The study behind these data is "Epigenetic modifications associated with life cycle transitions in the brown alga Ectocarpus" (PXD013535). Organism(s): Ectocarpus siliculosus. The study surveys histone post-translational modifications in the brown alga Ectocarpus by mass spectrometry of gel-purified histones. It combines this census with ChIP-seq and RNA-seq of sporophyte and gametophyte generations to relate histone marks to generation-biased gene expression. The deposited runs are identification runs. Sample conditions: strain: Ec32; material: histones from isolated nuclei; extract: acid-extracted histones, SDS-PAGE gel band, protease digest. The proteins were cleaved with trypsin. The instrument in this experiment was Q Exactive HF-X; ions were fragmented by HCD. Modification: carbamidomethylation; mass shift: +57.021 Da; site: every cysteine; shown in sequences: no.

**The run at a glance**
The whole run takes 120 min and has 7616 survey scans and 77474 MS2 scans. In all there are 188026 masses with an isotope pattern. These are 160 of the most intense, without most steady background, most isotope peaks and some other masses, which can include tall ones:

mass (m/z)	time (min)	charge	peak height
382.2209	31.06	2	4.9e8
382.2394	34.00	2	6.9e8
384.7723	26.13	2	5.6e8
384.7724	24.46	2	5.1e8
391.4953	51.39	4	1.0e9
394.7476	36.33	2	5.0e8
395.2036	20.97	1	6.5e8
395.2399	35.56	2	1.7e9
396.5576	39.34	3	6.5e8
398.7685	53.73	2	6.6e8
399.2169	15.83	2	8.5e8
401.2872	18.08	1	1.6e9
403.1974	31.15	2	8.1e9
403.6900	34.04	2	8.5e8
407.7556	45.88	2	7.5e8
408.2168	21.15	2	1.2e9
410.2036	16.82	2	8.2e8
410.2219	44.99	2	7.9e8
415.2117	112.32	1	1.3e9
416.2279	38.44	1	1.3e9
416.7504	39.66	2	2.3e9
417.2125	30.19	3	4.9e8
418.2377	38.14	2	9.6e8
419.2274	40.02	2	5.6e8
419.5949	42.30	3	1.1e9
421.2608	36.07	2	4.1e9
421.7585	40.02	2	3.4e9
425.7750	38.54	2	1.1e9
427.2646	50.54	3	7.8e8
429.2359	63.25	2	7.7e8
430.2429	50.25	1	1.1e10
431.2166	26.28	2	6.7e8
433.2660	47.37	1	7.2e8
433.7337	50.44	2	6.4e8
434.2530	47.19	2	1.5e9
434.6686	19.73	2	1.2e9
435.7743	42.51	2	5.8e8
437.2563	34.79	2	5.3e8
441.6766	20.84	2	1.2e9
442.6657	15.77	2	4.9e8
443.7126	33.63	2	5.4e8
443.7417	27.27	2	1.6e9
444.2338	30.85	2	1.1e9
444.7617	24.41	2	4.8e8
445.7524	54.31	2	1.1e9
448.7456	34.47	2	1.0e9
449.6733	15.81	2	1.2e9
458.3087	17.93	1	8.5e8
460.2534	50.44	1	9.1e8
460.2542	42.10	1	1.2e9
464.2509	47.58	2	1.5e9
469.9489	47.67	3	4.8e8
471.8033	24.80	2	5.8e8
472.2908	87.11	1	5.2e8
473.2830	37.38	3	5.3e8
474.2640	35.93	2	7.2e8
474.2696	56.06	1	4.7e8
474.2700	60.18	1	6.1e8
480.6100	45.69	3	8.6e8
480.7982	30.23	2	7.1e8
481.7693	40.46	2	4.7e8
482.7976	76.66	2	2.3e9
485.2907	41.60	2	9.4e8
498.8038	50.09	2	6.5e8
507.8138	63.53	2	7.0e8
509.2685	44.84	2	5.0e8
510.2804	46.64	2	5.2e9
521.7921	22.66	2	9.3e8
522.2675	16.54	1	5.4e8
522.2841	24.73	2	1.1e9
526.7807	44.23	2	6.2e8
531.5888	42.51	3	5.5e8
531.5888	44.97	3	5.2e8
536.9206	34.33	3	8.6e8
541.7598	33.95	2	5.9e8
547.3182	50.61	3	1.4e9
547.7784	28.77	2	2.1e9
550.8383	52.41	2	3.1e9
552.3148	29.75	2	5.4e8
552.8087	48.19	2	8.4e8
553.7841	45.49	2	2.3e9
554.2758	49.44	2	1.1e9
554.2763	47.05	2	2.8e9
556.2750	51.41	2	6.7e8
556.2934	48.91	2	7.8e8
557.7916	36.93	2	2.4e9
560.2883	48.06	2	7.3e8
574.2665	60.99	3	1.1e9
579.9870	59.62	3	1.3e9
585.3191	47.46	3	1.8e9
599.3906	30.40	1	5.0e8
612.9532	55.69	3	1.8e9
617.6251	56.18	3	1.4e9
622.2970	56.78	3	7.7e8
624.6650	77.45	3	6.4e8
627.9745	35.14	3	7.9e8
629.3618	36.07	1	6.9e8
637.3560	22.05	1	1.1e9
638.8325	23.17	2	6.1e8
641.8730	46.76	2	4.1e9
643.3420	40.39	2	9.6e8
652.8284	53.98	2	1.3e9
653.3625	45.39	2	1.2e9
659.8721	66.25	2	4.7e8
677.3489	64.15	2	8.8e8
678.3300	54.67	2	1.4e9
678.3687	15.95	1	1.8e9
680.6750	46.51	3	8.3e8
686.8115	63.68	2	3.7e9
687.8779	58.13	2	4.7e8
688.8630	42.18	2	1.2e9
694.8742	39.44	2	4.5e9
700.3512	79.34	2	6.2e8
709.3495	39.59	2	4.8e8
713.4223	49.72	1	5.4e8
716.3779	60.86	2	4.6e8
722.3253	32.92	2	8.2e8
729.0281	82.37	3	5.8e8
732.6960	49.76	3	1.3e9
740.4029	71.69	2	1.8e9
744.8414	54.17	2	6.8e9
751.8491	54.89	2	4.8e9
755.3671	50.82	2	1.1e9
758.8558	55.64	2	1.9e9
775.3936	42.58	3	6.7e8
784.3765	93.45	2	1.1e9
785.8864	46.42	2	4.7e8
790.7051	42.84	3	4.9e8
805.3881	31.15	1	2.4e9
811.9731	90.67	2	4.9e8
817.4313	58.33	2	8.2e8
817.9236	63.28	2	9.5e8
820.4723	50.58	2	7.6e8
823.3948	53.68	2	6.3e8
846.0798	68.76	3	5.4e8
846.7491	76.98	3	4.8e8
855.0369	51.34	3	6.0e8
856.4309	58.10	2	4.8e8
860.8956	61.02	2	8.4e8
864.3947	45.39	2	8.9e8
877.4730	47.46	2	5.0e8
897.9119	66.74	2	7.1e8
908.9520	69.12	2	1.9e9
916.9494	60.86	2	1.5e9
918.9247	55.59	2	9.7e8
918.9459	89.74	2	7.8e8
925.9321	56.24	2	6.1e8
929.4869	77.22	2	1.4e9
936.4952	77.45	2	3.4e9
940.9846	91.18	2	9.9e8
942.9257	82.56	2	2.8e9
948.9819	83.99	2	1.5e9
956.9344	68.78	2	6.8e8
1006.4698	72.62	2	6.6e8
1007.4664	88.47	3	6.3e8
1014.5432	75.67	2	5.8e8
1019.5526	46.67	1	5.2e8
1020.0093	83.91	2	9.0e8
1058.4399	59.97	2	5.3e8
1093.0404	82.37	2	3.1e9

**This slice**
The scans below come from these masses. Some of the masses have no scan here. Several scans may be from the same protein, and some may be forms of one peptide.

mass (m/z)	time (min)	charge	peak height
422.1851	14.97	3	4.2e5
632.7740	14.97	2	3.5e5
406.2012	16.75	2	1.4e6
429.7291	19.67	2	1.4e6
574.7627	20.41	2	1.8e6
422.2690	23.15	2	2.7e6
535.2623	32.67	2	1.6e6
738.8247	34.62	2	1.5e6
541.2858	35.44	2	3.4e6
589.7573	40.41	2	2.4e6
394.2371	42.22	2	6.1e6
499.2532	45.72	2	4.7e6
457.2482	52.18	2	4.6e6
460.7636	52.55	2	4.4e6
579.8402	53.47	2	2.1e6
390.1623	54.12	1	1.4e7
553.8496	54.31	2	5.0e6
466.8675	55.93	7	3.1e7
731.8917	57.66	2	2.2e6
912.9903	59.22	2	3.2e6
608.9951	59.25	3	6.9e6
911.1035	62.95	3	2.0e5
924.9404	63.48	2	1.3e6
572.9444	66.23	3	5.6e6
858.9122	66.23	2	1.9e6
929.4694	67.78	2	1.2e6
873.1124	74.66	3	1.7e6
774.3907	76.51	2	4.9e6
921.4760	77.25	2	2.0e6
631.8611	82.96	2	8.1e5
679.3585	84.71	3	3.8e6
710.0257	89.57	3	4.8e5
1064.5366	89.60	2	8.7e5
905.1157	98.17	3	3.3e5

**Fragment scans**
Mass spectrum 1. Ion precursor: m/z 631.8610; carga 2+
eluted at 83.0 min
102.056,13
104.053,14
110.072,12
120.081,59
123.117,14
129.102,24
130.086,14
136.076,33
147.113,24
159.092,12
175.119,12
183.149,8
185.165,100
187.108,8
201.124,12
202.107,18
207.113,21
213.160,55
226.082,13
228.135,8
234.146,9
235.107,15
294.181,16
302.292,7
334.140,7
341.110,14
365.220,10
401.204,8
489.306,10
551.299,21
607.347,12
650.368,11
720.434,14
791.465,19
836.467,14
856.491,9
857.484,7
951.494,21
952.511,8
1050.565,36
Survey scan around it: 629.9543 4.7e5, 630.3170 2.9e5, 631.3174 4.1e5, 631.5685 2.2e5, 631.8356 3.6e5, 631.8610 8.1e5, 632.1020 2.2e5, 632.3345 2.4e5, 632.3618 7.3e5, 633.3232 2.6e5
Ranking:
1. LVVDSVVWAFK	confident
Protein: Exportin-1 C-terminal domain-containing protein (Esi_0070_0055, D8LS67)
Fragment assignments: 120.081 -> immonium F, 129.102 -> y(1)-H2O, 130.086 -> y(1)-NH3, 147.113 -> y(1), 159.092 -> immonium W, 185.165 -> a(2), 187.108 -> int SV, 213.160 -> b(2), 294.181 -> y(2), 365.220 -> y(3), 401.204 -> int VVDS, 551.299 -> y(4), 650.368 -> y(5), 836.467 -> y(7), 951.494 -> y(8), 1050.565 -> y(9)

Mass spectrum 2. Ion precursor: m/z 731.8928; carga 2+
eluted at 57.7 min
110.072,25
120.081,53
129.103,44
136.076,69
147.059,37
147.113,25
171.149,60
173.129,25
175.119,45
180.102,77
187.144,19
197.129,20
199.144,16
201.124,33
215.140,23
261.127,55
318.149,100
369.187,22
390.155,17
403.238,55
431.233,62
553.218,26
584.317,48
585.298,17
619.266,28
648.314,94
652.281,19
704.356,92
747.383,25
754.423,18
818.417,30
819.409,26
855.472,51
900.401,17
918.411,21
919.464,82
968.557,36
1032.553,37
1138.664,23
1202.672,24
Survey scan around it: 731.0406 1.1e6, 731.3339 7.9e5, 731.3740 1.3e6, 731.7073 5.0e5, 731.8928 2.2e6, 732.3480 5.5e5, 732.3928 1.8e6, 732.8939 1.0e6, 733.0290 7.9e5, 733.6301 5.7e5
Ranking:
1. LM(+15.99)GLITAVPTQM(+15.99)R	confident
Protein: Glycylpeptide N-tetradecanoyltransferase (Esi_0124_0017, D7FIW9)
Fragment assignments: 175.119 -> y(1), 197.129 -> b(2)-CH4SO, 261.127 -> b(2), 318.149 -> b(3), 403.238 -> a(4), 431.233 -> b(4), 584.317 -> y(5)-CH4SO, 648.314 -> y(5), 747.383 -> y(6), 754.423 -> y(7)-CH4SO, 818.417 -> y(7), 855.472 -> y(8)-CH4SO, 919.464 -> y(8), 968.557 -> y(9)-CH4SO, 1032.553 -> y(9), 1138.664 -> y(11)-CH4SO

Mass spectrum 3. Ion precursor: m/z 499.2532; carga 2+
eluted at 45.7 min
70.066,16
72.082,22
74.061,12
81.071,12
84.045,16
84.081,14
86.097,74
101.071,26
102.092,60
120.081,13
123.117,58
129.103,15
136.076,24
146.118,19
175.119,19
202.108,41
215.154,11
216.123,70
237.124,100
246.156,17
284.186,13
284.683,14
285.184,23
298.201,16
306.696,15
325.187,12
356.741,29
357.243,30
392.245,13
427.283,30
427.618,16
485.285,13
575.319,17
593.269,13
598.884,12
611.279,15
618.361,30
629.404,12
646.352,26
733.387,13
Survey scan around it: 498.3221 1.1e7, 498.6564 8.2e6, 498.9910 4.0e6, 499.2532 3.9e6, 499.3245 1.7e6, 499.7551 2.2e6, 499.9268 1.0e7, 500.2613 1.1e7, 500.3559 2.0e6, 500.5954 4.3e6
Ranking:
1. TYDPVQFK	fairly confident
Protein: Uncharacterized protein (Esi_0133_0038, D7FJD9)
Fragment assignments: 70.066 -> immonium P, 72.082 -> immonium V, 74.061 -> a(1), 84.045 -> immonium Q-NH3, 84.081 -> immonium K-NH3, 101.071 -> immonium Q, 120.081 -> immonium F, 129.103 -> y(1)-H2O, 136.076 -> immonium Y, 237.124 -> a(2), 325.187 -> int PVQ, 618.361 -> y(5), 733.387 -> y(6)

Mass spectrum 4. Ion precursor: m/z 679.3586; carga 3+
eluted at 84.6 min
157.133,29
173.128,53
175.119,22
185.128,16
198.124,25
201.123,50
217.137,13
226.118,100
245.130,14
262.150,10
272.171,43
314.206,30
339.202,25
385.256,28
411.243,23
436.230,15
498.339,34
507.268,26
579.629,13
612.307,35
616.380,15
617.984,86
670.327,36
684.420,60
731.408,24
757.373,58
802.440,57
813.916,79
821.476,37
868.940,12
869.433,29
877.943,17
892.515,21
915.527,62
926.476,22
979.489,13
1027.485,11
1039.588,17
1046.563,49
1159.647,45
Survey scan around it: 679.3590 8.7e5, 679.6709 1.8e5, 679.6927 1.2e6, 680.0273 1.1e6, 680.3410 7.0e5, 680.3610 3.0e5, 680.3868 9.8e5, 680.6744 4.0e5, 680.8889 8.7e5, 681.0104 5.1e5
Ranking:
1. LAPQLSEEEFAHWLLPR	confident
Protein: Glycylpeptide N-tetradecanoyltransferase (Esi_0124_0017, D7FIW9)
Fragment assignments: 157.133 -> a(2), 175.119 -> y(1), 185.128 -> b(2), 198.124 -> int PQ-CO, 226.118 -> int PQ, 272.171 -> y(2), 339.202 -> int PQL, 385.256 -> y(3), 411.243 -> y(6)²⁺, 498.339 -> y(4), 617.984 -> y(15)³⁺, 684.420 -> y(5), 757.373 -> y(12)²⁺, 813.916 -> y(13)²⁺, 821.476 -> y(6), 868.940 -> y(14)-H2O²⁺, 869.433 -> y(14)-NH3²⁺, 877.943 -> y(14)²⁺, 892.515 -> y(7), 926.476 -> y(15)²⁺, 1039.588 -> y(8)
Likely interfering peptide: VTTAGPIDGSIDELYAFGGR/3 at m/z 680.34, with 201.123 -> b(2), 436.230 -> y(4), 507.268 -> y(5), 670.327 -> y(6), 1027.485 -> y(9)

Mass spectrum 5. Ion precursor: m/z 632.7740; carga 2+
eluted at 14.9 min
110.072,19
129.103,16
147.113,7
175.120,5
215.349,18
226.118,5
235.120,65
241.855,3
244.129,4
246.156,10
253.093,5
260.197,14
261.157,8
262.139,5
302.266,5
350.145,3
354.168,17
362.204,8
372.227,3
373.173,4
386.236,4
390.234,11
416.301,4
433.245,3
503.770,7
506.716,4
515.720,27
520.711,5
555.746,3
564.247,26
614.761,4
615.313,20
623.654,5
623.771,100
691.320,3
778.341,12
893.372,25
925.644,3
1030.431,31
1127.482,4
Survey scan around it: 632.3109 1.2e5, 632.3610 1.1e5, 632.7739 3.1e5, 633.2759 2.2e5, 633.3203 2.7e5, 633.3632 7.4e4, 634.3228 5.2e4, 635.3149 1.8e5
Ranking:
1. HPHDSSGGGGGSGR	fairly confident
Protein: ENTH domain-containing protein (Esi_0279_0032, D7FUU7)
Fragment assignments: 110.072 -> immonium H, 175.120 -> y(1), 235.120 -> b(2), 253.093 -> int HD, 350.145 -> int PHD, 354.168 -> b(3)-H2O, 506.716 -> y(12)-H2O²⁺, 515.720 -> y(12)²⁺, 564.247 -> y(13)²⁺, 623.771 -> precursor-H2O²⁺, 691.320 -> y(9), 778.341 -> y(10), 893.372 -> y(11), 1030.431 -> y(12), 1127.482 -> y(13)

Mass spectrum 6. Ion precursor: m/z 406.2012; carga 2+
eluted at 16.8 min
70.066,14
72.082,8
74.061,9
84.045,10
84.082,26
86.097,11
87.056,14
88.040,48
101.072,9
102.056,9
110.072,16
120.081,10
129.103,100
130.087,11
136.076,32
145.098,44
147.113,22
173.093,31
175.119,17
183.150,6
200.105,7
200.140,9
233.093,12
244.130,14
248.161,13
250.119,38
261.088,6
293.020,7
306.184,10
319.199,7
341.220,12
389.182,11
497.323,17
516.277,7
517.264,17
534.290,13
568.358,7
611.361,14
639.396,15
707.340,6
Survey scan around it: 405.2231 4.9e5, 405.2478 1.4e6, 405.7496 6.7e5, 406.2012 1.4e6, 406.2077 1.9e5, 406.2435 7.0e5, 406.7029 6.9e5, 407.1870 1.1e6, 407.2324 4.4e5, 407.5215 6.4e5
Ranking:
1. NYQSATK	confident
Protein: Uncharacterized protein (Esi_0176_0063, D8LGT3)
Fragment assignments: 74.061 -> immonium T, 84.045 -> immonium Q-NH3, 84.082 -> immonium K-NH3, 87.056 -> a(1), 101.072 -> immonium Q, 129.103 -> y(1)-H2O, 130.087 -> y(1)-NH3, 136.076 -> immonium Y, 147.113 -> y(1), 248.161 -> y(2), 250.119 -> a(2), 261.088 -> b(2)-NH3, 319.199 -> y(3), 516.277 -> y(5)-H2O, 517.264 -> y(5)-NH3, 534.290 -> y(5)
Likely interfering peptide: TAAAPRPK/2 at m/z 406.24, with 173.093 -> b(2), 244.130 -> b(3), 497.323 -> y(4), 568.358 -> y(5), 639.396 -> y(6)

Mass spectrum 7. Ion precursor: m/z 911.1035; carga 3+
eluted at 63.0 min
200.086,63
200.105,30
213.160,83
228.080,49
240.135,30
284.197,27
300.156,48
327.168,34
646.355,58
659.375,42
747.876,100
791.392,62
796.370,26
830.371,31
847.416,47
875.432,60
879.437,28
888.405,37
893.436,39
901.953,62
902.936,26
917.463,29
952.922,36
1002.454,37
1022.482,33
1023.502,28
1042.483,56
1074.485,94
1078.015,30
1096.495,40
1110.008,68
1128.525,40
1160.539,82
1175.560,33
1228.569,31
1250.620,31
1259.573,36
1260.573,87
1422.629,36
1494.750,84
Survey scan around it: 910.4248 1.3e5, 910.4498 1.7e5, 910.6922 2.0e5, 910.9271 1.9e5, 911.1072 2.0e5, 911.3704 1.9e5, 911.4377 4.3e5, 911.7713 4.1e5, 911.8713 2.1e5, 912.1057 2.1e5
Ranking:
1. VIAQTAGSVESVFEDRPDGASSM(+15.99)SFK	fairly confident
Protein: Uncharacterized protein (Esi_0133_0038, D7FJD9)
Fragment assignments: 213.160 -> b(2), 284.197 -> b(3), 830.371 -> y(8), 888.405 -> y(16)²⁺, 952.922 -> y(17)²⁺, 1002.454 -> y(18)²⁺, 1042.483 -> y(20)-CH4SO²⁺, 1074.485 -> y(20)²⁺, 1110.008 -> y(21)²⁺, 1128.525 -> y(22)-CH4SO²⁺, 1160.539 -> y(22)²⁺

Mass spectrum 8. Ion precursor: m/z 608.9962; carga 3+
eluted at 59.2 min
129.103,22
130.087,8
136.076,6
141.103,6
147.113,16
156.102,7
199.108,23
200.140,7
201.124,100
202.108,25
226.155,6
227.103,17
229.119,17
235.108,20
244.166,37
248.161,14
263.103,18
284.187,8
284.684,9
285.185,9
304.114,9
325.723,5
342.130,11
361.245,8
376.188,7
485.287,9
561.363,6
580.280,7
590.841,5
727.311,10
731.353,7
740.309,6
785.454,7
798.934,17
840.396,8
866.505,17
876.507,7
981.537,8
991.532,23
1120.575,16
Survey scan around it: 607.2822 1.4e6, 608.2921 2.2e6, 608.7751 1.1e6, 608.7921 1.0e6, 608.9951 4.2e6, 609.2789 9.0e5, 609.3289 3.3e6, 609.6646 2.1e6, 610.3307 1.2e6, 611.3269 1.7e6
Ranking:
1. DISDTLAKDPQANVLPK	fairly confident
Protein: Uncharacterized protein (Esi_0176_0063, D8LGT3)
Fragment assignments: 129.103 -> y(1)-H2O, 130.087 -> y(1)-NH3, 147.113 -> y(1), 201.124 -> a(2), 226.155 -> y(2)-H2O, 229.119 -> b(2), 244.166 -> y(2), 304.114 -> int SDT, 590.841 -> y(11)²⁺, 798.934 -> y(15)²⁺, 866.505 -> y(8), 981.537 -> y(9)

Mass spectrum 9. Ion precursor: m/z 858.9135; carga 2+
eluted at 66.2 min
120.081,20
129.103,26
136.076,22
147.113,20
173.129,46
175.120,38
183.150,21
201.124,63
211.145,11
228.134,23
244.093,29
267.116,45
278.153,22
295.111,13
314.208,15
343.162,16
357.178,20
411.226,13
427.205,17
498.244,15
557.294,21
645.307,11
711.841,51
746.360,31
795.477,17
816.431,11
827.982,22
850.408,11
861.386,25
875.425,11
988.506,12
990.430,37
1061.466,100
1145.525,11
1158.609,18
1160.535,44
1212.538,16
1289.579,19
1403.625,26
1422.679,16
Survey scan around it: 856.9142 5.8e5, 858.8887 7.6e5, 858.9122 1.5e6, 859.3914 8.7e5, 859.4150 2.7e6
Ranking:
1. SLLNEVAEDTFAHDR	confident
Protein: ENTH domain-containing protein (Esi_0279_0032, D7FUU7)
Fragment assignments: 120.081 -> immonium F, 173.129 -> a(2), 175.120 -> y(1), 201.124 -> b(2), 228.134 -> int LN, 244.093 -> int NE, 314.208 -> b(3), 343.162 -> int NEV, 357.178 -> int LNE, 411.226 -> b(4)-NH3, 427.205 -> y(3), 498.244 -> y(4), 557.294 -> b(5), 645.307 -> y(5), 746.360 -> y(6), 850.408 -> precursor-NH3²⁺, 861.386 -> y(7), 990.430 -> y(8), 1061.466 -> y(9), 1160.535 -> y(10), 1289.579 -> y(11), 1403.625 -> y(12)

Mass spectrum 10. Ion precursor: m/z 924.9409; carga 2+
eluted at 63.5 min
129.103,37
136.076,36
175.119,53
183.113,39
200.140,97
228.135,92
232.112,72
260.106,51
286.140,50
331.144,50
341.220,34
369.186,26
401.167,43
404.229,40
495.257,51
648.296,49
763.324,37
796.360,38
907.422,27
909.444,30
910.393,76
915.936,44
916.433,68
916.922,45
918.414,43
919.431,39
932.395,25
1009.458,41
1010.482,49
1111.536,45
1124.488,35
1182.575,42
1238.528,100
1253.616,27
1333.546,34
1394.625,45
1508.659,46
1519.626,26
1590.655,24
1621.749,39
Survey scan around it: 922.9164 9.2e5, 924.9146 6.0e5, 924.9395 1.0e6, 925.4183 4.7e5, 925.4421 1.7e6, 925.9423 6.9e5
Ranking:
1. QVLNGVNDVFDEDTQR	confident
Protein: Uncharacterized protein (Esi_0176_0063, D8LGT3)
Fragment assignments: 175.119 -> y(1), 200.140 -> a(2), 228.135 -> b(2), 341.220 -> b(3), 404.229 -> y(3), 495.257 -> b(5)-NH3, 648.296 -> y(5), 763.324 -> y(6), 910.393 -> y(7), 915.936 -> precursor-H2O²⁺, 916.433 -> precursor-NH3²⁺, 1009.458 -> y(8), 1124.488 -> y(9), 1238.528 -> y(10), 1394.625 -> y(12), 1508.659 -> y(13), 1621.749 -> y(14)

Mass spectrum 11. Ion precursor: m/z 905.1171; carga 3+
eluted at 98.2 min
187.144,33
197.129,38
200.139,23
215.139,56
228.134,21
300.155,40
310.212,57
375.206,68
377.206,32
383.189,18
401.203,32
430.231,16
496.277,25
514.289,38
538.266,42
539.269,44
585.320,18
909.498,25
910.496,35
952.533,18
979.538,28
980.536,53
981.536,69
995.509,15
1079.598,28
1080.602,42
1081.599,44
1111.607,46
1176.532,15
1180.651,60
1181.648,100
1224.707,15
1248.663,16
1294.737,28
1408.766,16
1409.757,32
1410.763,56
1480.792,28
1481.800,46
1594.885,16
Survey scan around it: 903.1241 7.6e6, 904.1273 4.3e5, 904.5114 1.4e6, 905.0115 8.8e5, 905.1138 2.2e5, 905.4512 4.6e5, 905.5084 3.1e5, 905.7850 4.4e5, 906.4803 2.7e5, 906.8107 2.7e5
Ranking:
1. NLGM(+15.99)DVFNALNLM(+15.99)QNQEFLQTLK	tentative
Protein: Glycylpeptide N-tetradecanoyltransferase (Esi_0124_0017, D7FIW9), if the peptide is right
Fragment assignments: 200.139 -> a(2), 228.134 -> b(2), 1248.663 -> y(10)

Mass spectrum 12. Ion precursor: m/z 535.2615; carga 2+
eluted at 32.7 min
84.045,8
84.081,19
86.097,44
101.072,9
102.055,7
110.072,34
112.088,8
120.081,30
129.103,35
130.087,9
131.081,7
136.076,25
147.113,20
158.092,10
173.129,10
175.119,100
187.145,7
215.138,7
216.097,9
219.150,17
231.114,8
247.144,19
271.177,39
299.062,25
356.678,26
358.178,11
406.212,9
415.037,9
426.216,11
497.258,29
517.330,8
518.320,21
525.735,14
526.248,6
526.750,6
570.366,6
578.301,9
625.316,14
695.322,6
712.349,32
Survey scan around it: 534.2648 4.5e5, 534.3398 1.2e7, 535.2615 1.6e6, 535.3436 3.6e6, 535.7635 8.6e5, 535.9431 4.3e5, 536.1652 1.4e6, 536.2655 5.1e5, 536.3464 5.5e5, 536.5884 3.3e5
Ranking:
1. (-17.03)-QFVSQANHR	confident
Protein: Uncharacterized protein (Esi_0133_0038, D7FJD9)
Fragment assignments: 84.045 -> a(1), 101.072 -> immonium Q, 110.072 -> immonium H, 112.088 -> immonium R-NH3, 120.081 -> immonium F, 158.092 -> y(1)-NH3, 175.119 -> y(1), 216.097 -> int SQ, 219.150 -> int FV-CO, 231.114 -> a(2), 247.144 -> int FV, 356.678 -> y(6)²⁺, 358.178 -> b(3), 406.212 -> y(7)²⁺, 426.216 -> y(3), 497.258 -> y(4), 526.750 -> precursor-NH3²⁺, 625.316 -> y(5), 695.322 -> y(6)-NH3, 712.349 -> y(6)

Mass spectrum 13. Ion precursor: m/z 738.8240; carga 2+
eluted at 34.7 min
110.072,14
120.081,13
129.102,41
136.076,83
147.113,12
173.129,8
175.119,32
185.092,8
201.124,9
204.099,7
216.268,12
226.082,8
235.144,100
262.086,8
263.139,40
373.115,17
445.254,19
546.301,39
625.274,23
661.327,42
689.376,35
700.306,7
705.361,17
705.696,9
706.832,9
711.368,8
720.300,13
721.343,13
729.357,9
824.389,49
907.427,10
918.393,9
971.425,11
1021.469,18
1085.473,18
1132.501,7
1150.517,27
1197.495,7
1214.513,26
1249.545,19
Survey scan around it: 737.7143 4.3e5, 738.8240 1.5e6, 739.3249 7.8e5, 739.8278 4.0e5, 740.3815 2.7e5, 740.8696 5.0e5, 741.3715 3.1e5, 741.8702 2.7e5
Ranking:
1. YVENM(+15.99)YDTGGGVR	confident
Protein: ENTH domain-containing protein (Esi_0279_0032, D7FUU7)
Fragment assignments: 136.076 -> immonium Y, 175.119 -> y(1), 235.144 -> a(2), 262.086 -> int NM(+15.99), 263.139 -> b(2), 445.254 -> y(5), 546.301 -> y(6), 661.327 -> y(7), 706.832 -> precursor-CH4SO²⁺, 824.389 -> y(8), 907.427 -> y(9)-CH4SO, 971.425 -> y(9), 1021.469 -> y(10)-CH4SO, 1085.473 -> y(10), 1150.517 -> y(11)-CH4SO, 1197.495 -> y(11)-NH3, 1214.513 -> y(11)

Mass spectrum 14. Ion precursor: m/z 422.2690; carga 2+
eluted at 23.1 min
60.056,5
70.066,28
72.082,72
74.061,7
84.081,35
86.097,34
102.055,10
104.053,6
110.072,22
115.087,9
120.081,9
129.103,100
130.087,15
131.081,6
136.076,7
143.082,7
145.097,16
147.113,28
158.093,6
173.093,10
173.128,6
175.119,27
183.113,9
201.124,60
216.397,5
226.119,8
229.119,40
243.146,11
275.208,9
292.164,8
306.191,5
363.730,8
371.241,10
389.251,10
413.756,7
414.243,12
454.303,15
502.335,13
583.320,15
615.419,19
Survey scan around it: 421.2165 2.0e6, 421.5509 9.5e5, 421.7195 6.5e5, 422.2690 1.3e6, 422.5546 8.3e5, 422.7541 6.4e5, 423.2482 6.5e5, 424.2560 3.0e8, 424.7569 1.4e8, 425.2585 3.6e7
Ranking:
1. VEILNKK	confident
Protein: Uncharacterized protein (Esi_0176_0063, D8LGT3)
Fragment assignments: 72.082 -> immonium V, 84.081 -> immonium K-NH3, 86.097 -> immonium L/I, 102.055 -> immonium E, 129.103 -> y(1)-H2O, 130.087 -> y(1)-NH3, 147.113 -> y(1), 201.124 -> a(2), 229.119 -> b(2), 243.146 -> int NK, 275.208 -> y(2), 363.730 -> y(6)-H2O²⁺, 371.241 -> y(3)-H2O, 389.251 -> y(3), 413.756 -> precursor-NH3²⁺, 502.335 -> y(4), 615.419 -> y(5)

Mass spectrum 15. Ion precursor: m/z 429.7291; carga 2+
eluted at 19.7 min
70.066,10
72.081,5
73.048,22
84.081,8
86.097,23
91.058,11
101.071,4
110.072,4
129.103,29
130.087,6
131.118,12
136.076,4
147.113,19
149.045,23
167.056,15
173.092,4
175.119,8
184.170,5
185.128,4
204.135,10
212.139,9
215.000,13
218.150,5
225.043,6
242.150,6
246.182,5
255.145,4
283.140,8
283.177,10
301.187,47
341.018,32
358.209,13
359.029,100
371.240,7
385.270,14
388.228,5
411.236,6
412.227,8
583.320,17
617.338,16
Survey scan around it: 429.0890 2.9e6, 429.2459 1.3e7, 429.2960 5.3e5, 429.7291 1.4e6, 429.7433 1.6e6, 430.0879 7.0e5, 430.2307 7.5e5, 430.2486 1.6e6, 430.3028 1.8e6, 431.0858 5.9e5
Ranking:
1. M(+15.99)KPDVPR	fairly confident
Protein: Uncharacterized protein (Esi_0176_0063, D8LGT3)
Fragment assignments: 70.066 -> immonium P, 72.081 -> immonium V, 84.081 -> immonium K-NH3, 175.119 -> y(1), 212.139 -> b(2)-CH4SO, 255.145 -> y(2)-NH3, 371.240 -> y(3), 583.320 -> y(5)

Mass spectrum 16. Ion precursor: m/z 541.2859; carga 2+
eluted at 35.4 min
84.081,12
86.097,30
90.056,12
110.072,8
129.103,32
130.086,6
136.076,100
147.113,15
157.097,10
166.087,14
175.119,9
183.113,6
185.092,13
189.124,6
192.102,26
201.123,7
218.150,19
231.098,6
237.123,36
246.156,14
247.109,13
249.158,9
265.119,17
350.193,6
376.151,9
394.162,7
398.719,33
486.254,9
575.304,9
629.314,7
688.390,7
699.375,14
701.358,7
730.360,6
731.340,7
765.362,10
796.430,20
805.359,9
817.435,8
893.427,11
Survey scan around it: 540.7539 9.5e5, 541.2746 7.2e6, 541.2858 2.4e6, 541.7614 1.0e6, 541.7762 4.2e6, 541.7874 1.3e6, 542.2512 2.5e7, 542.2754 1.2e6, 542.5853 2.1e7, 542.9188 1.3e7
Ranking:
1. SPTPPQIDAR	confident
Protein: ENTH domain-containing protein (Esi_0279_0032, D7FUU7)
Fragment assignments: 86.097 -> immonium L/I, 157.097 -> a(2), 175.119 -> y(1), 185.092 -> b(2), 246.156 -> y(2), 350.193 -> y(6)²⁺, 398.719 -> y(7)²⁺, 699.375 -> y(6), 796.430 -> y(7)

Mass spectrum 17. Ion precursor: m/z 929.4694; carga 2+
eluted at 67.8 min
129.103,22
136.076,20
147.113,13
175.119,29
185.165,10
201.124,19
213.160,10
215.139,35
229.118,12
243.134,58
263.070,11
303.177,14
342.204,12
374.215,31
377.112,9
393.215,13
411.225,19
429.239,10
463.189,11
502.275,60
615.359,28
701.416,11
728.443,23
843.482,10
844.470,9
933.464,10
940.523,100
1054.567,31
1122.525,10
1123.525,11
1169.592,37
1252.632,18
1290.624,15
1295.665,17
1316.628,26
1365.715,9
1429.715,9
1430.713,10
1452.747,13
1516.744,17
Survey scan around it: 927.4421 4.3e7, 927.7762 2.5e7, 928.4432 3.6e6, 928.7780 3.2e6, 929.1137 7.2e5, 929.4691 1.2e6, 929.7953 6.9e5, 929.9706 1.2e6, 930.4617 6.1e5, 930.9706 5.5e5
Ranking:
1. ELVSLM(+15.99)DNPDLIQAQR	confident
Protein: ENTH domain-containing protein (Esi_0279_0032, D7FUU7)
Fragment assignments: 175.119 -> y(1), 185.165 -> int LV-CO, 201.124 -> int SL, 213.160 -> int LV, 215.139 -> a(2), 229.118 -> int DL, 243.134 -> b(2), 263.070 -> int M(+15.99)D, 303.177 -> y(2), 342.204 -> b(3), 374.215 -> y(3), 377.112 -> int M(+15.99)DN, 411.225 -> b(4)-H2O, 429.239 -> b(4), 463.189 -> int SLM(+15.99)D, 502.275 -> y(4), 615.359 -> y(5), 728.443 -> y(6), 940.523 -> y(8), 1054.567 -> y(9), 1169.592 -> y(10), 1252.632 -> y(11)-CH4SO, 1316.628 -> y(11), 1365.715 -> y(12)-CH4SO, 1429.715 -> y(12), 1430.713 -> y(12) 13C, 1452.747 -> y(13)-CH4SO, 1516.744 -> y(13)

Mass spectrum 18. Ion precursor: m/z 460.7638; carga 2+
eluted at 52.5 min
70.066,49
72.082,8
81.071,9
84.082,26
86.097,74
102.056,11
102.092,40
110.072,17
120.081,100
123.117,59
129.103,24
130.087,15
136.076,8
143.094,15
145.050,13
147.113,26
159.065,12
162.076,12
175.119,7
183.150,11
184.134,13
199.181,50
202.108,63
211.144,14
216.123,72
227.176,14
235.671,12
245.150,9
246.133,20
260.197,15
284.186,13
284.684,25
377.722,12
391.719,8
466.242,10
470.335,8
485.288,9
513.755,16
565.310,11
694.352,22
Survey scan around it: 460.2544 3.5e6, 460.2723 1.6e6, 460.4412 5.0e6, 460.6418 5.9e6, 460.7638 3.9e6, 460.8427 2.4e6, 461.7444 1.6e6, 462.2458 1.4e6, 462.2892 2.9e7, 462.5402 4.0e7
Ranking:
1. LIEVGFSR	confident
Protein: Glycylpeptide N-tetradecanoyltransferase (Esi_0124_0017, D7FIW9)
Fragment assignments: 72.082 -> immonium V, 86.097 -> immonium L/I, 102.056 -> immonium E, 120.081 -> immonium F, 175.119 -> y(1), 199.181 -> a(2), 227.176 -> b(2), 466.242 -> y(4), 565.310 -> y(5), 694.352 -> y(6)

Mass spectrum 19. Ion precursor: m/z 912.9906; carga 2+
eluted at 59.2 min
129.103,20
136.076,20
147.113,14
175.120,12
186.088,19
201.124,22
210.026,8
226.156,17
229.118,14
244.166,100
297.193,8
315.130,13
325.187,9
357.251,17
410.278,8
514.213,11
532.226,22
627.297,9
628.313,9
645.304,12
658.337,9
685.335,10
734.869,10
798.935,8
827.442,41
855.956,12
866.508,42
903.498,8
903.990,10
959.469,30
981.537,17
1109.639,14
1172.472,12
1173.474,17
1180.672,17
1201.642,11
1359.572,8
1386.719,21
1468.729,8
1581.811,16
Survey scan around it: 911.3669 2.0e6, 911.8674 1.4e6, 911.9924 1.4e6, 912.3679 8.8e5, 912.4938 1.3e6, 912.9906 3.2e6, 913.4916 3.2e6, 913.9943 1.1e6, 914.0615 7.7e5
The same neutral mass as scan 8, at another charge and at about the same time. Recurring here: that scan's b(2), y(1), y(2), y(8), y(9) and y(15)²⁺.
Ranking:
1. DISDTLAKDPQANVLPK	confident
Protein: Uncharacterized protein (Esi_0176_0063, D8LGT3)
Fragment assignments: 129.103 -> y(1)-H2O, 147.113 -> y(1), 186.088 -> int AN, 201.124 -> a(2), 226.156 -> y(2)-H2O, 229.118 -> b(2), 244.166 -> y(2), 357.251 -> y(3), 514.213 -> b(5)-H2O, 532.226 -> b(5), 627.297 -> b(6)-H2O, 628.313 -> b(12)²⁺, 645.304 -> b(6), 685.335 -> b(13)²⁺, 734.869 -> b(14)²⁺, 798.935 -> y(15)²⁺, 866.508 -> y(8), 903.990 -> precursor-H2O²⁺, 959.469 -> b(9), 981.537 -> y(9), 1109.639 -> y(10), 1180.672 -> y(11), 1468.729 -> b(14), 1581.811 -> b(15)

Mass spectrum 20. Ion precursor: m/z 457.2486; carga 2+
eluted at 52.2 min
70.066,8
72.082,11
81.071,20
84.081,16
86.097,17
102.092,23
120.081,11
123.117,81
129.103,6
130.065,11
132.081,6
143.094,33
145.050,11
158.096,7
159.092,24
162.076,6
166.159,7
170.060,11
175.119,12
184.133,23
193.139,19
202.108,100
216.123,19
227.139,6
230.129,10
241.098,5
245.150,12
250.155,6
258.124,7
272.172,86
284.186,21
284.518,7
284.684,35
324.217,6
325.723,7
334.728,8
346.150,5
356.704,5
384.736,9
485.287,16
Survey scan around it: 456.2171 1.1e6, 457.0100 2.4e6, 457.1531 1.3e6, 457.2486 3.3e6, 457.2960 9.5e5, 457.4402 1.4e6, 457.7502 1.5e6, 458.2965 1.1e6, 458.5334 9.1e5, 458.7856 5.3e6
Ranking:
1. WAGVLDPR	fairly confident
Protein: Uncharacterized protein (Esi_0176_0063, D8LGT3)
Fragment assignments: 70.066 -> immonium P, 72.082 -> immonium V, 86.097 -> immonium L/I, 159.092 -> immonium W, 175.119 -> y(1), 230.129 -> a(2), 258.124 -> b(2), 272.172 -> y(2)

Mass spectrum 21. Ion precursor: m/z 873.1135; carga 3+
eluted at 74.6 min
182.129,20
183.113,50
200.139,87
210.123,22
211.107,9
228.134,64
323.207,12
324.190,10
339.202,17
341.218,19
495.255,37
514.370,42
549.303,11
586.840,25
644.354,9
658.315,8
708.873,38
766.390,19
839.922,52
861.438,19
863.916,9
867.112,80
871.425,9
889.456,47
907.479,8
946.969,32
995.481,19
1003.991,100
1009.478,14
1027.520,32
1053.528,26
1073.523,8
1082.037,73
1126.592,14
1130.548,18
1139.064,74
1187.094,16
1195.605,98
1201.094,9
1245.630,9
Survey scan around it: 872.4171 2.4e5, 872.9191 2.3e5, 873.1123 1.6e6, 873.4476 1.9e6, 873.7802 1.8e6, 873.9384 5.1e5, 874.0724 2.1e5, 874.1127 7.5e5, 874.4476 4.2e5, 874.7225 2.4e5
Ranking:
1. QVLNGVNDVFDEDTQRGTDLIIR	confident
Protein: Uncharacterized protein (Esi_0176_0063, D8LGT3)
Fragment assignments: 200.139 -> a(2), 210.123 -> b(2)-H2O, 211.107 -> b(2)-NH3, 228.134 -> b(2), 323.207 -> b(3)-H2O, 324.190 -> b(3)-NH3, 341.218 -> b(3), 495.255 -> b(5)-NH3, 514.370 -> y(4), 586.840 -> y(10)²⁺, 644.354 -> y(11)²⁺, 708.873 -> y(12)²⁺, 766.390 -> y(13)²⁺, 839.922 -> y(14)²⁺, 867.112 -> precursor-H2O³⁺, 889.456 -> y(15)²⁺, 946.969 -> y(16)²⁺, 995.481 -> y(17)-NH3²⁺, 1003.991 -> y(17)²⁺, 1053.528 -> y(18)²⁺, 1073.523 -> y(19)-NH3²⁺, 1082.037 -> y(19)²⁺, 1130.548 -> y(20)-NH3²⁺, 1139.064 -> y(20)²⁺, 1187.094 -> y(21)-NH3²⁺, 1195.605 -> y(21)²⁺
Likely interfering peptide: YSIEQVGVNVSFYGGK/2 at m/z 873.94, with 658.315 -> y(6), 871.425 -> y(8), 1027.520 -> y(10), 1126.592 -> y(11)

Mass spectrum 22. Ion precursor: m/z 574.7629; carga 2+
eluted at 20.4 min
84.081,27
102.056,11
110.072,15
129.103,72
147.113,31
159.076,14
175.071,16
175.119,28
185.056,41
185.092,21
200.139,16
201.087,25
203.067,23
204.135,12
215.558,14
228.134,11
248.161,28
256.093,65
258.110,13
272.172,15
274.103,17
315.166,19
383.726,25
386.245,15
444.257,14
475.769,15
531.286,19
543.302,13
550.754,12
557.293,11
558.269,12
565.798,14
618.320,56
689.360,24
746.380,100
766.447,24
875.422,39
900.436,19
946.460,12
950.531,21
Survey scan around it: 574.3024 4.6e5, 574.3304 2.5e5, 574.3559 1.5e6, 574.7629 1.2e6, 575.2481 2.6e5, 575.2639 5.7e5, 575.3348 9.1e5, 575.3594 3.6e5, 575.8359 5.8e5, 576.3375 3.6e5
Ranking:
1. DSAEGASSTAPR	confident
Protein: ENTH domain-containing protein (Esi_0279_0032, D7FUU7)
Fragment assignments: 102.056 -> immonium E, 159.076 -> int SA, 175.071 -> a(2), 175.119 -> y(1), 185.056 -> b(2)-H2O, 201.087 -> int AE, 203.067 -> b(2), 256.093 -> b(3)-H2O, 258.110 -> int AEG, 272.172 -> y(2), 274.103 -> b(3), 444.257 -> y(4), 531.286 -> y(5), 618.320 -> y(6), 689.360 -> y(7), 746.380 -> y(8), 875.422 -> y(9), 946.460 -> y(10)

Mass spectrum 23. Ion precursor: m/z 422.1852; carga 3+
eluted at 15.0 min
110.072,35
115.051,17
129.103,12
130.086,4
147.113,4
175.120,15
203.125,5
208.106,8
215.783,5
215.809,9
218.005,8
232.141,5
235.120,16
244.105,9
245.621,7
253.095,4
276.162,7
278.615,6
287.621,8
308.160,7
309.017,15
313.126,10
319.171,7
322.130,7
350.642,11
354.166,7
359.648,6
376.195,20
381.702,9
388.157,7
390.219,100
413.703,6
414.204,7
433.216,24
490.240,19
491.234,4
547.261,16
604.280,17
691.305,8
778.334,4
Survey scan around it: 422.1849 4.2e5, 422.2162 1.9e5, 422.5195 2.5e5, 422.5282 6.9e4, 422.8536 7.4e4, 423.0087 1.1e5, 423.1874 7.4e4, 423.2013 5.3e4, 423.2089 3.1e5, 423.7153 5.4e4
Same neutral mass as scan 5, at another charge and at about the same time. Recurring here: scan 5's b(2), y(1), y(9) and y(10).
Ranking:
1. HPHDSSGGGGGSGR	confident
Protein: ENTH domain-containing protein (Esi_0279_0032, D7FUU7)
Fragment assignments: 110.072 -> immonium H, 115.051 -> int GG, 175.120 -> y(1), 208.106 -> y(5)-H2O²⁺, 232.141 -> y(2), 235.120 -> b(2), 244.105 -> b(4)²⁺, 245.621 -> y(6)²⁺, 253.095 -> int HD, 278.615 -> b(5)-H2O²⁺, 287.621 -> b(5)²⁺, 319.171 -> y(3), 322.130 -> b(6)-H2O²⁺, 350.642 -> b(7)-H2O²⁺, 354.166 -> b(3)-H2O, 359.648 -> b(7)²⁺, 376.195 -> y(4), 388.157 -> b(8)²⁺, 433.216 -> y(5), 490.240 -> y(6), 547.261 -> y(7), 604.280 -> y(8), 691.305 -> y(9), 778.334 -> y(10)

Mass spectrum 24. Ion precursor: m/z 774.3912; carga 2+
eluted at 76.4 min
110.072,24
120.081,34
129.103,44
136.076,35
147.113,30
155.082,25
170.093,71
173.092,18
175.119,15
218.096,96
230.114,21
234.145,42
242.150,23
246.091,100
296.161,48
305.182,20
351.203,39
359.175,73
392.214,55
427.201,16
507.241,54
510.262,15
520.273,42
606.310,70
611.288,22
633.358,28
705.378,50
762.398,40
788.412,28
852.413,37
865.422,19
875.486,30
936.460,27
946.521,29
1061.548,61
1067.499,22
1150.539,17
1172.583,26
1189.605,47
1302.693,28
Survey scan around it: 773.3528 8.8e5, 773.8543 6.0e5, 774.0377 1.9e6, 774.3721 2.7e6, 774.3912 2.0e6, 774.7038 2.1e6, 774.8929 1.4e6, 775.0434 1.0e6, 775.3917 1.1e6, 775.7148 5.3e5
Ranking:
1. NMLQDALELSQASK	confident
Protein: Uncharacterized protein (Esi_0176_0063, D8LGT3)
Fragment assignments: 129.103 -> y(1)-H2O, 147.113 -> y(1), 218.096 -> a(2), 234.145 -> y(2), 242.150 -> int LQ, 246.091 -> b(2), 305.182 -> y(3), 359.175 -> b(3), 520.273 -> y(5), 633.358 -> y(6), 762.398 -> y(7), 875.486 -> y(8), 946.521 -> y(9), 1061.548 -> y(10), 1172.583 -> y(11)-NH3, 1189.605 -> y(11), 1302.693 -> y(12)

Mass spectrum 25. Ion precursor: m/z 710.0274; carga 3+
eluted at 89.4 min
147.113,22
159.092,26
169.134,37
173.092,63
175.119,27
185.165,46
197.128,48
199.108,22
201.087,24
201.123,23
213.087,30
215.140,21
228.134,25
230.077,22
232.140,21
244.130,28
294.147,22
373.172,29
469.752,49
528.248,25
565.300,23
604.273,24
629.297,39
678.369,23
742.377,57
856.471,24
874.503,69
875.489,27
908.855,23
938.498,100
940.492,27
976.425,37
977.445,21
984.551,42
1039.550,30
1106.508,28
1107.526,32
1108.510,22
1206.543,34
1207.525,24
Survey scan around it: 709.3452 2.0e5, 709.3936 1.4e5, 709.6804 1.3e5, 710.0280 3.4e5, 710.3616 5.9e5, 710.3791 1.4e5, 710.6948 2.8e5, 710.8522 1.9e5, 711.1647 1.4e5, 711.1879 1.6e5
Ranking:
1. TAAEFGGINDITPVLTSFM(+15.99)K	confident
Protein: Uncharacterized protein (Esi_0133_0038, D7FJD9)
Fragment assignments: 147.113 -> y(1), 173.092 -> b(2), 228.134 -> int GGI, 244.130 -> b(3), 294.147 -> y(2), 373.172 -> b(4), 469.752 -> y(8)²⁺, 528.248 -> y(4), 565.300 -> y(5)-CH4SO, 629.297 -> y(5), 742.377 -> y(6), 874.503 -> y(8)-CH4SO, 938.498 -> y(8), 976.425 -> b(10), 1039.550 -> y(9)

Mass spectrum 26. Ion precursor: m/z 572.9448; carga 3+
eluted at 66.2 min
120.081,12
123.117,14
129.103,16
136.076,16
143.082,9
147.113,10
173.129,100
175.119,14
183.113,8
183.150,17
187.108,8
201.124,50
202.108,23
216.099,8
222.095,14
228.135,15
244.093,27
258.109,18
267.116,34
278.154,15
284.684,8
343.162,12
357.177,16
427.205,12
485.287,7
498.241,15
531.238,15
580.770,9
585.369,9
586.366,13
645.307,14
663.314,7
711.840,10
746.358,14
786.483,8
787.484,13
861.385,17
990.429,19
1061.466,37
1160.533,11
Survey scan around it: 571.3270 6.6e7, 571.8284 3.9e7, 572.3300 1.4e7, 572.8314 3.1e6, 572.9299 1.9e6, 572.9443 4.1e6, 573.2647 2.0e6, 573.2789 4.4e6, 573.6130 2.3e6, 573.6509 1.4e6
Same neutral mass as scan 9, at another charge and at about the same time. Shared peaks include scan 9's y(3), y(4), y(5), y(6), y(7), y(8), y(9) and y(10).
Ranking:
1. SLLNEVAEDTFAHDR	confident
Protein: ENTH domain-containing protein (Esi_0279_0032, D7FUU7)
Fragment assignments: 120.081 -> immonium F, 173.129 -> a(2), 175.119 -> y(1), 183.113 -> b(2)-H2O, 201.124 -> b(2), 216.099 -> int NE-CO, 228.135 -> int LN, 244.093 -> int NE, 343.162 -> int NEV, 357.177 -> int LNE, 427.205 -> y(3), 498.241 -> y(4), 531.238 -> y(9)²⁺, 580.770 -> y(10)²⁺, 645.307 -> y(5), 746.358 -> y(6), 861.385 -> y(7), 990.429 -> y(8), 1061.466 -> y(9), 1160.533 -> y(10)

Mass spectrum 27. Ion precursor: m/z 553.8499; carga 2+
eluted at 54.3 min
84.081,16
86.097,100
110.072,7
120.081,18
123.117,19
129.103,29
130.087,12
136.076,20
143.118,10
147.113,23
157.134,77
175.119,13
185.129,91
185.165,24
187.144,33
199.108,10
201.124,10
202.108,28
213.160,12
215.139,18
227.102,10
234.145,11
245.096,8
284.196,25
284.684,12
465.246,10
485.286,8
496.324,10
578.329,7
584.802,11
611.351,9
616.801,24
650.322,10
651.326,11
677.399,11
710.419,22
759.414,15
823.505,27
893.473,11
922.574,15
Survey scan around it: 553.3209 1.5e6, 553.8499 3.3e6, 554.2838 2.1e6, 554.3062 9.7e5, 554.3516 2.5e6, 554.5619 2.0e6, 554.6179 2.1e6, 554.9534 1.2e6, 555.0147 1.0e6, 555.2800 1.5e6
Ranking:
1. ALVLVDHLVK	confident
Protein: ENTH domain-containing protein (Esi_0279_0032, D7FUU7)
Fragment assignments: 84.081 -> immonium K-NH3, 86.097 -> immonium L/I, 110.072 -> immonium H, 129.103 -> y(1)-H2O, 130.087 -> y(1)-NH3, 147.113 -> y(1), 157.134 -> a(2), 185.129 -> b(2), 185.165 -> int LV-CO, 213.160 -> int LV, 284.196 -> b(3), 465.246 -> int LVDH, 496.324 -> y(4), 611.351 -> y(5), 710.419 -> y(6), 823.505 -> y(7), 922.574 -> y(8)

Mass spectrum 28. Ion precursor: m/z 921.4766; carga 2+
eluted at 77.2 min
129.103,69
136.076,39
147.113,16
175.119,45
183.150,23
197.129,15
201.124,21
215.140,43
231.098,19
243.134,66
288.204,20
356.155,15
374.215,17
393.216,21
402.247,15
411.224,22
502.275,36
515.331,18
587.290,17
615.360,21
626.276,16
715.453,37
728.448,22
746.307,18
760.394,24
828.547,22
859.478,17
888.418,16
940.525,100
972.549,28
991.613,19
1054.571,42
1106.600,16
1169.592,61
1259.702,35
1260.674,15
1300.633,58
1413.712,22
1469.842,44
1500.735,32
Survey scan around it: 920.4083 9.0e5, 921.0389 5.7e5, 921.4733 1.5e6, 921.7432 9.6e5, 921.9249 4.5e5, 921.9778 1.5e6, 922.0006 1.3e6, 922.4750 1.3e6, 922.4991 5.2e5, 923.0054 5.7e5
Relative to scan 17, this peptide measures about 15.99 Da lighter. Shared peaks include that scan's y(1), y(3), y(4), y(5), y(6), y(8), y(9) and y(10). Shifted by that mass: that scan's y(11) to 1300.633, y(12) to 1413.712.
Ranking:
1. ELVSLMDNPDLIQAQR	confident
Protein: ENTH domain-containing protein (Esi_0279_0032, D7FUU7)
Fragment assignments: 175.119 -> y(1), 201.124 -> int SL, 215.140 -> a(2), 243.134 -> b(2), 374.215 -> y(3), 411.224 -> b(4)-H2O, 502.275 -> y(4), 615.360 -> y(5), 728.448 -> y(6), 940.525 -> y(8), 1054.571 -> y(9), 1169.592 -> y(10), 1300.633 -> y(11), 1413.712 -> y(12)

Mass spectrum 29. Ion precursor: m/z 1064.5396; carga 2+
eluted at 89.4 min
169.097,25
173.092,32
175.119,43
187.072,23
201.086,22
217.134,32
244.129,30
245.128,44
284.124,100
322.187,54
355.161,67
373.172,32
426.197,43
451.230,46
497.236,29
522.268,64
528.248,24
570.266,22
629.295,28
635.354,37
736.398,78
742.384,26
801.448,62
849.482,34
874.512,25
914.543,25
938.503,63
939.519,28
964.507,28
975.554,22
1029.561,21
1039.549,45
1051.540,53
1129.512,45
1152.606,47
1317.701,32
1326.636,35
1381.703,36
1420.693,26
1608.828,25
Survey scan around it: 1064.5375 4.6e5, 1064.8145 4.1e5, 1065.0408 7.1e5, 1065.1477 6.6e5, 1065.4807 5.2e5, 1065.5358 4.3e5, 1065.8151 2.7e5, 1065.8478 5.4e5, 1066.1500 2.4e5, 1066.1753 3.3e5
The same neutral mass as scan 25, in a different charge state and at about the same time. Recurring here: scan 25's b(2), b(3), b(4), y(4), y(5), y(6), y(8) and y(9).
Ranking:
1. TAAEFGGINDITPVLTSFM(+15.99)K	confident
Protein: Uncharacterized protein (Esi_0133_0038, D7FJD9)
Fragment assignments: 173.092 -> b(2), 244.129 -> b(3), 355.161 -> b(4)-H2O, 373.172 -> b(4), 528.248 -> y(4), 629.295 -> y(5), 742.384 -> y(6), 938.503 -> y(8), 975.554 -> y(9)-CH4SO, 1039.549 -> y(9), 1317.701 -> y(12)-CH4SO, 1381.703 -> y(12), 1608.828 -> y(15)

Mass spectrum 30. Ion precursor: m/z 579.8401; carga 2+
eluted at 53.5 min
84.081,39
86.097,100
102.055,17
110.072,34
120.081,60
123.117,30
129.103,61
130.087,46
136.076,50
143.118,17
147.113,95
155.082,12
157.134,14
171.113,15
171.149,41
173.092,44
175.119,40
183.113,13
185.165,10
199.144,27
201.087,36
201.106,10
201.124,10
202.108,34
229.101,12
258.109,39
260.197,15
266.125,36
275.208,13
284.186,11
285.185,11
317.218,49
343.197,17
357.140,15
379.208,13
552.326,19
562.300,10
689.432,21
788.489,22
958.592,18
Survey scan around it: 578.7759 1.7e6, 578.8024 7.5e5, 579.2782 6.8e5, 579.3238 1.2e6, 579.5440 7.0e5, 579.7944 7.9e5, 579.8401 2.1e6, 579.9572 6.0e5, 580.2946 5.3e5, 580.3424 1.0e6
Ranking:
1. AEGLVTQLTVK	confident
Protein: ENTH domain-containing protein (Esi_0279_0032, D7FUU7)
Fragment assignments: 84.081 -> immonium K-NH3, 86.097 -> immonium L/I, 102.055 -> immonium E, 129.103 -> y(1)-H2O, 130.087 -> y(1)-NH3, 147.113 -> y(1), 173.092 -> a(2), 201.087 -> b(2), 258.109 -> b(3), 343.197 -> int TQL, 788.489 -> y(7), 958.592 -> y(9)

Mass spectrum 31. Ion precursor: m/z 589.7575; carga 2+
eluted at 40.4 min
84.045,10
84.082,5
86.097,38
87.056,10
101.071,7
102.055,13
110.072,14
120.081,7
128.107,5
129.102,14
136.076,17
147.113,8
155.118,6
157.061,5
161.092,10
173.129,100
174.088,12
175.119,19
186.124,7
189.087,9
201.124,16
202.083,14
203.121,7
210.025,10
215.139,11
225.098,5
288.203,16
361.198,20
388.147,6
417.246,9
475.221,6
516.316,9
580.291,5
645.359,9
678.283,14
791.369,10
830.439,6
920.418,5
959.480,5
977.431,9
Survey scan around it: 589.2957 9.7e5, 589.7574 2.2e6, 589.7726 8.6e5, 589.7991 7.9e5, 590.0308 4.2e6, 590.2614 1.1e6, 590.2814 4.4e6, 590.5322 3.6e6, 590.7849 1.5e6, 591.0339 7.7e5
Ranking:
1. NSGEISDDWR	confident
Protein: ENTH domain-containing protein (Esi_0279_0032, D7FUU7)
Fragment assignments: 84.045 -> immonium E-H2O, 86.097 -> immonium L/I, 87.056 -> a(1), 102.055 -> immonium E, 174.088 -> a(2), 175.119 -> y(1), 202.083 -> b(2), 361.198 -> y(2), 388.147 -> b(4), 678.283 -> y(5), 791.369 -> y(6), 920.418 -> y(7), 977.431 -> y(8)
Likely interfering peptide: SITSENIHSHYEEGQEVEIR/4 at m/z 590.03, with 201.124 -> b(2), 288.203 -> y(2), 417.246 -> y(3), 516.316 -> y(4), 645.359 -> y(5), 830.439 -> y(7), 959.480 -> y(8)

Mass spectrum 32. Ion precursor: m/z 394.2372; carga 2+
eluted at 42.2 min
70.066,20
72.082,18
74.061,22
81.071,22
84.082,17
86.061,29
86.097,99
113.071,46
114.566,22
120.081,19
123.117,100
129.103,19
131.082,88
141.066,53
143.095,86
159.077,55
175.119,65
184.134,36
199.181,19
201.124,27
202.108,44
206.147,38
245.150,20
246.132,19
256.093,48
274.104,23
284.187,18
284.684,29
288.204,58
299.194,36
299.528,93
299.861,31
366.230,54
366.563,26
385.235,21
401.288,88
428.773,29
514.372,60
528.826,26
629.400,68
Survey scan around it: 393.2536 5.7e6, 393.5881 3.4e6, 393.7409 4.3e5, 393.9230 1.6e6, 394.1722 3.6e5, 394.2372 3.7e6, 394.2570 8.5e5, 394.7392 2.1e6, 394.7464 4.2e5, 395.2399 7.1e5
Ranking:
1. GTDLIIR	fairly confident
Protein: Uncharacterized protein (Esi_0176_0063, D8LGT3)
Fragment assignments: 74.061 -> immonium T, 86.097 -> immonium L/I, 131.082 -> a(2), 141.066 -> b(2)-H2O, 159.077 -> b(2), 175.119 -> y(1), 256.093 -> b(3)-H2O, 274.104 -> b(3), 288.204 -> y(2), 385.235 -> precursor-H2O²⁺, 401.288 -> y(3), 514.372 -> y(4), 629.400 -> y(5)

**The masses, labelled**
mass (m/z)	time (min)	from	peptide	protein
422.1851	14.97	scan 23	HPHDSSGGGGGSGR	ENTH domain-containing protein (D7FUU7)
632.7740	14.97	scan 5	HPHDSSGGGGGSGR	ENTH domain-containing protein (D7FUU7)
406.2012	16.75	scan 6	NYQSATK	Uncharacterized protein (D8LGT3)
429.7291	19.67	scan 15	M(+15.99)KPDVPR	Uncharacterized protein (D8LGT3)
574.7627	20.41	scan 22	DSAEGASSTAPR	ENTH domain-containing protein (D7FUU7)
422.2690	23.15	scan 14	VEILNKK	Uncharacterized protein (D8LGT3)
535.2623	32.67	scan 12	(-17.03)-QFVSQANHR	Uncharacterized protein (D7FJD9)
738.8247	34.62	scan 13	YVENM(+15.99)YDTGGGVR	ENTH domain-containing protein (D7FUU7)
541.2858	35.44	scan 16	SPTPPQIDAR	ENTH domain-containing protein (D7FUU7)
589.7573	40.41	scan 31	NSGEISDDWR	ENTH domain-containing protein (D7FUU7)
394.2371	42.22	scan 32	GTDLIIR	Uncharacterized protein (D8LGT3)
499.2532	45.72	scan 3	TYDPVQFK	Uncharacterized protein (D7FJD9)
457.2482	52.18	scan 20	WAGVLDPR	Uncharacterized protein (D8LGT3)
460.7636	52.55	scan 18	LIEVGFSR	Glycylpeptide N-tetradecanoyltransferase (D7FIW9)
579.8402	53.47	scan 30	AEGLVTQLTVK	ENTH domain-containing protein (D7FUU7)
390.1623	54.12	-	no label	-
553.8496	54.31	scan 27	ALVLVDHLVK	ENTH domain-containing protein (D7FUU7)
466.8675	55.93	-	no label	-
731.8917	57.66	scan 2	LM(+15.99)GLITAVPTQM(+15.99)R	Glycylpeptide N-tetradecanoyltransferase (D7FIW9)
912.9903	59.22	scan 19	DISDTLAKDPQANVLPK	Uncharacterized protein (D8LGT3)
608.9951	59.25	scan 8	DISDTLAKDPQANVLPK	Uncharacterized protein (D8LGT3)
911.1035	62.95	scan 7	VIAQTAGSVESVFEDRPDGASSM(+15.99)SFK	Uncharacterized protein (D7FJD9)
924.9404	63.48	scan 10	QVLNGVNDVFDEDTQR	Uncharacterized protein (D8LGT3)
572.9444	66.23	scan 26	SLLNEVAEDTFAHDR	ENTH domain-containing protein (D7FUU7)
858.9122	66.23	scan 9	SLLNEVAEDTFAHDR	ENTH domain-containing protein (D7FUU7)
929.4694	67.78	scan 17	ELVSLM(+15.99)DNPDLIQAQR	ENTH domain-containing protein (D7FUU7)
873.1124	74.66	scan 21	QVLNGVNDVFDEDTQRGTDLIIR	Uncharacterized protein (D8LGT3)
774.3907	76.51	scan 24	NMLQDALELSQASK	Uncharacterized protein (D8LGT3)
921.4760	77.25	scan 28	ELVSLMDNPDLIQAQR	ENTH domain-containing protein (D7FUU7)
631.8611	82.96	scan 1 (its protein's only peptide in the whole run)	LVVDSVVWAFK	Exportin-1 C-terminal domain-containing protein (D8LS67) (rests on one peptide)
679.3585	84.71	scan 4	LAPQLSEEEFAHWLLPR	Glycylpeptide N-tetradecanoyltransferase (D7FIW9)
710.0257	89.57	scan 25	TAAEFGGINDITPVLTSFM(+15.99)K	Uncharacterized protein (D7FJD9)
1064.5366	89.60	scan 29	TAAEFGGINDITPVLTSFM(+15.99)K	Uncharacterized protein (D7FJD9)
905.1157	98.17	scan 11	NLGM(+15.99)DVFNALNLM(+15.99)QNQEFLQTLK (uncertain)	Glycylpeptide N-tetradecanoyltransferase (D7FIW9), if the peptide is right

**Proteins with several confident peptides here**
- Scans 2, 4 and 18: 3 peptides of Glycylpeptide N-tetradecanoyltransferase (Esi_0124_0017, D7FIW9). These scans cover residues 140-152, 224-231 and 280-296 of its 414 residues. Scan 11 may belong here too.
- Scans 3, 7, 12, 25 and 29: 4 peptides of Uncharacterized protein (Esi_0133_0038, D7FJD9). These scans cover residues 13-38, 50-57, 89-97 and 117-136 of its 194 residues.
- Scans 5, 9, 13, 16, 17, 22, 23, 26, 27, 28, 30 and 31: 9 peptides of ENTH domain-containing protein (Esi_0279_0032, D7FUU7). These scans cover residues 10-20, 41-55, 80-89, 114-126, 131-146, 177-200, 206-215 and 261-272 of its 309 residues.
- Scans 6, 8, 10, 14, 15, 19, 20, 21, 24 and 32: 9 peptides of Uncharacterized protein (Esi_0176_0063, D8LGT3). These scans cover residues 87-94, 117-140, 152-195 and 200-206 of its 221 residues.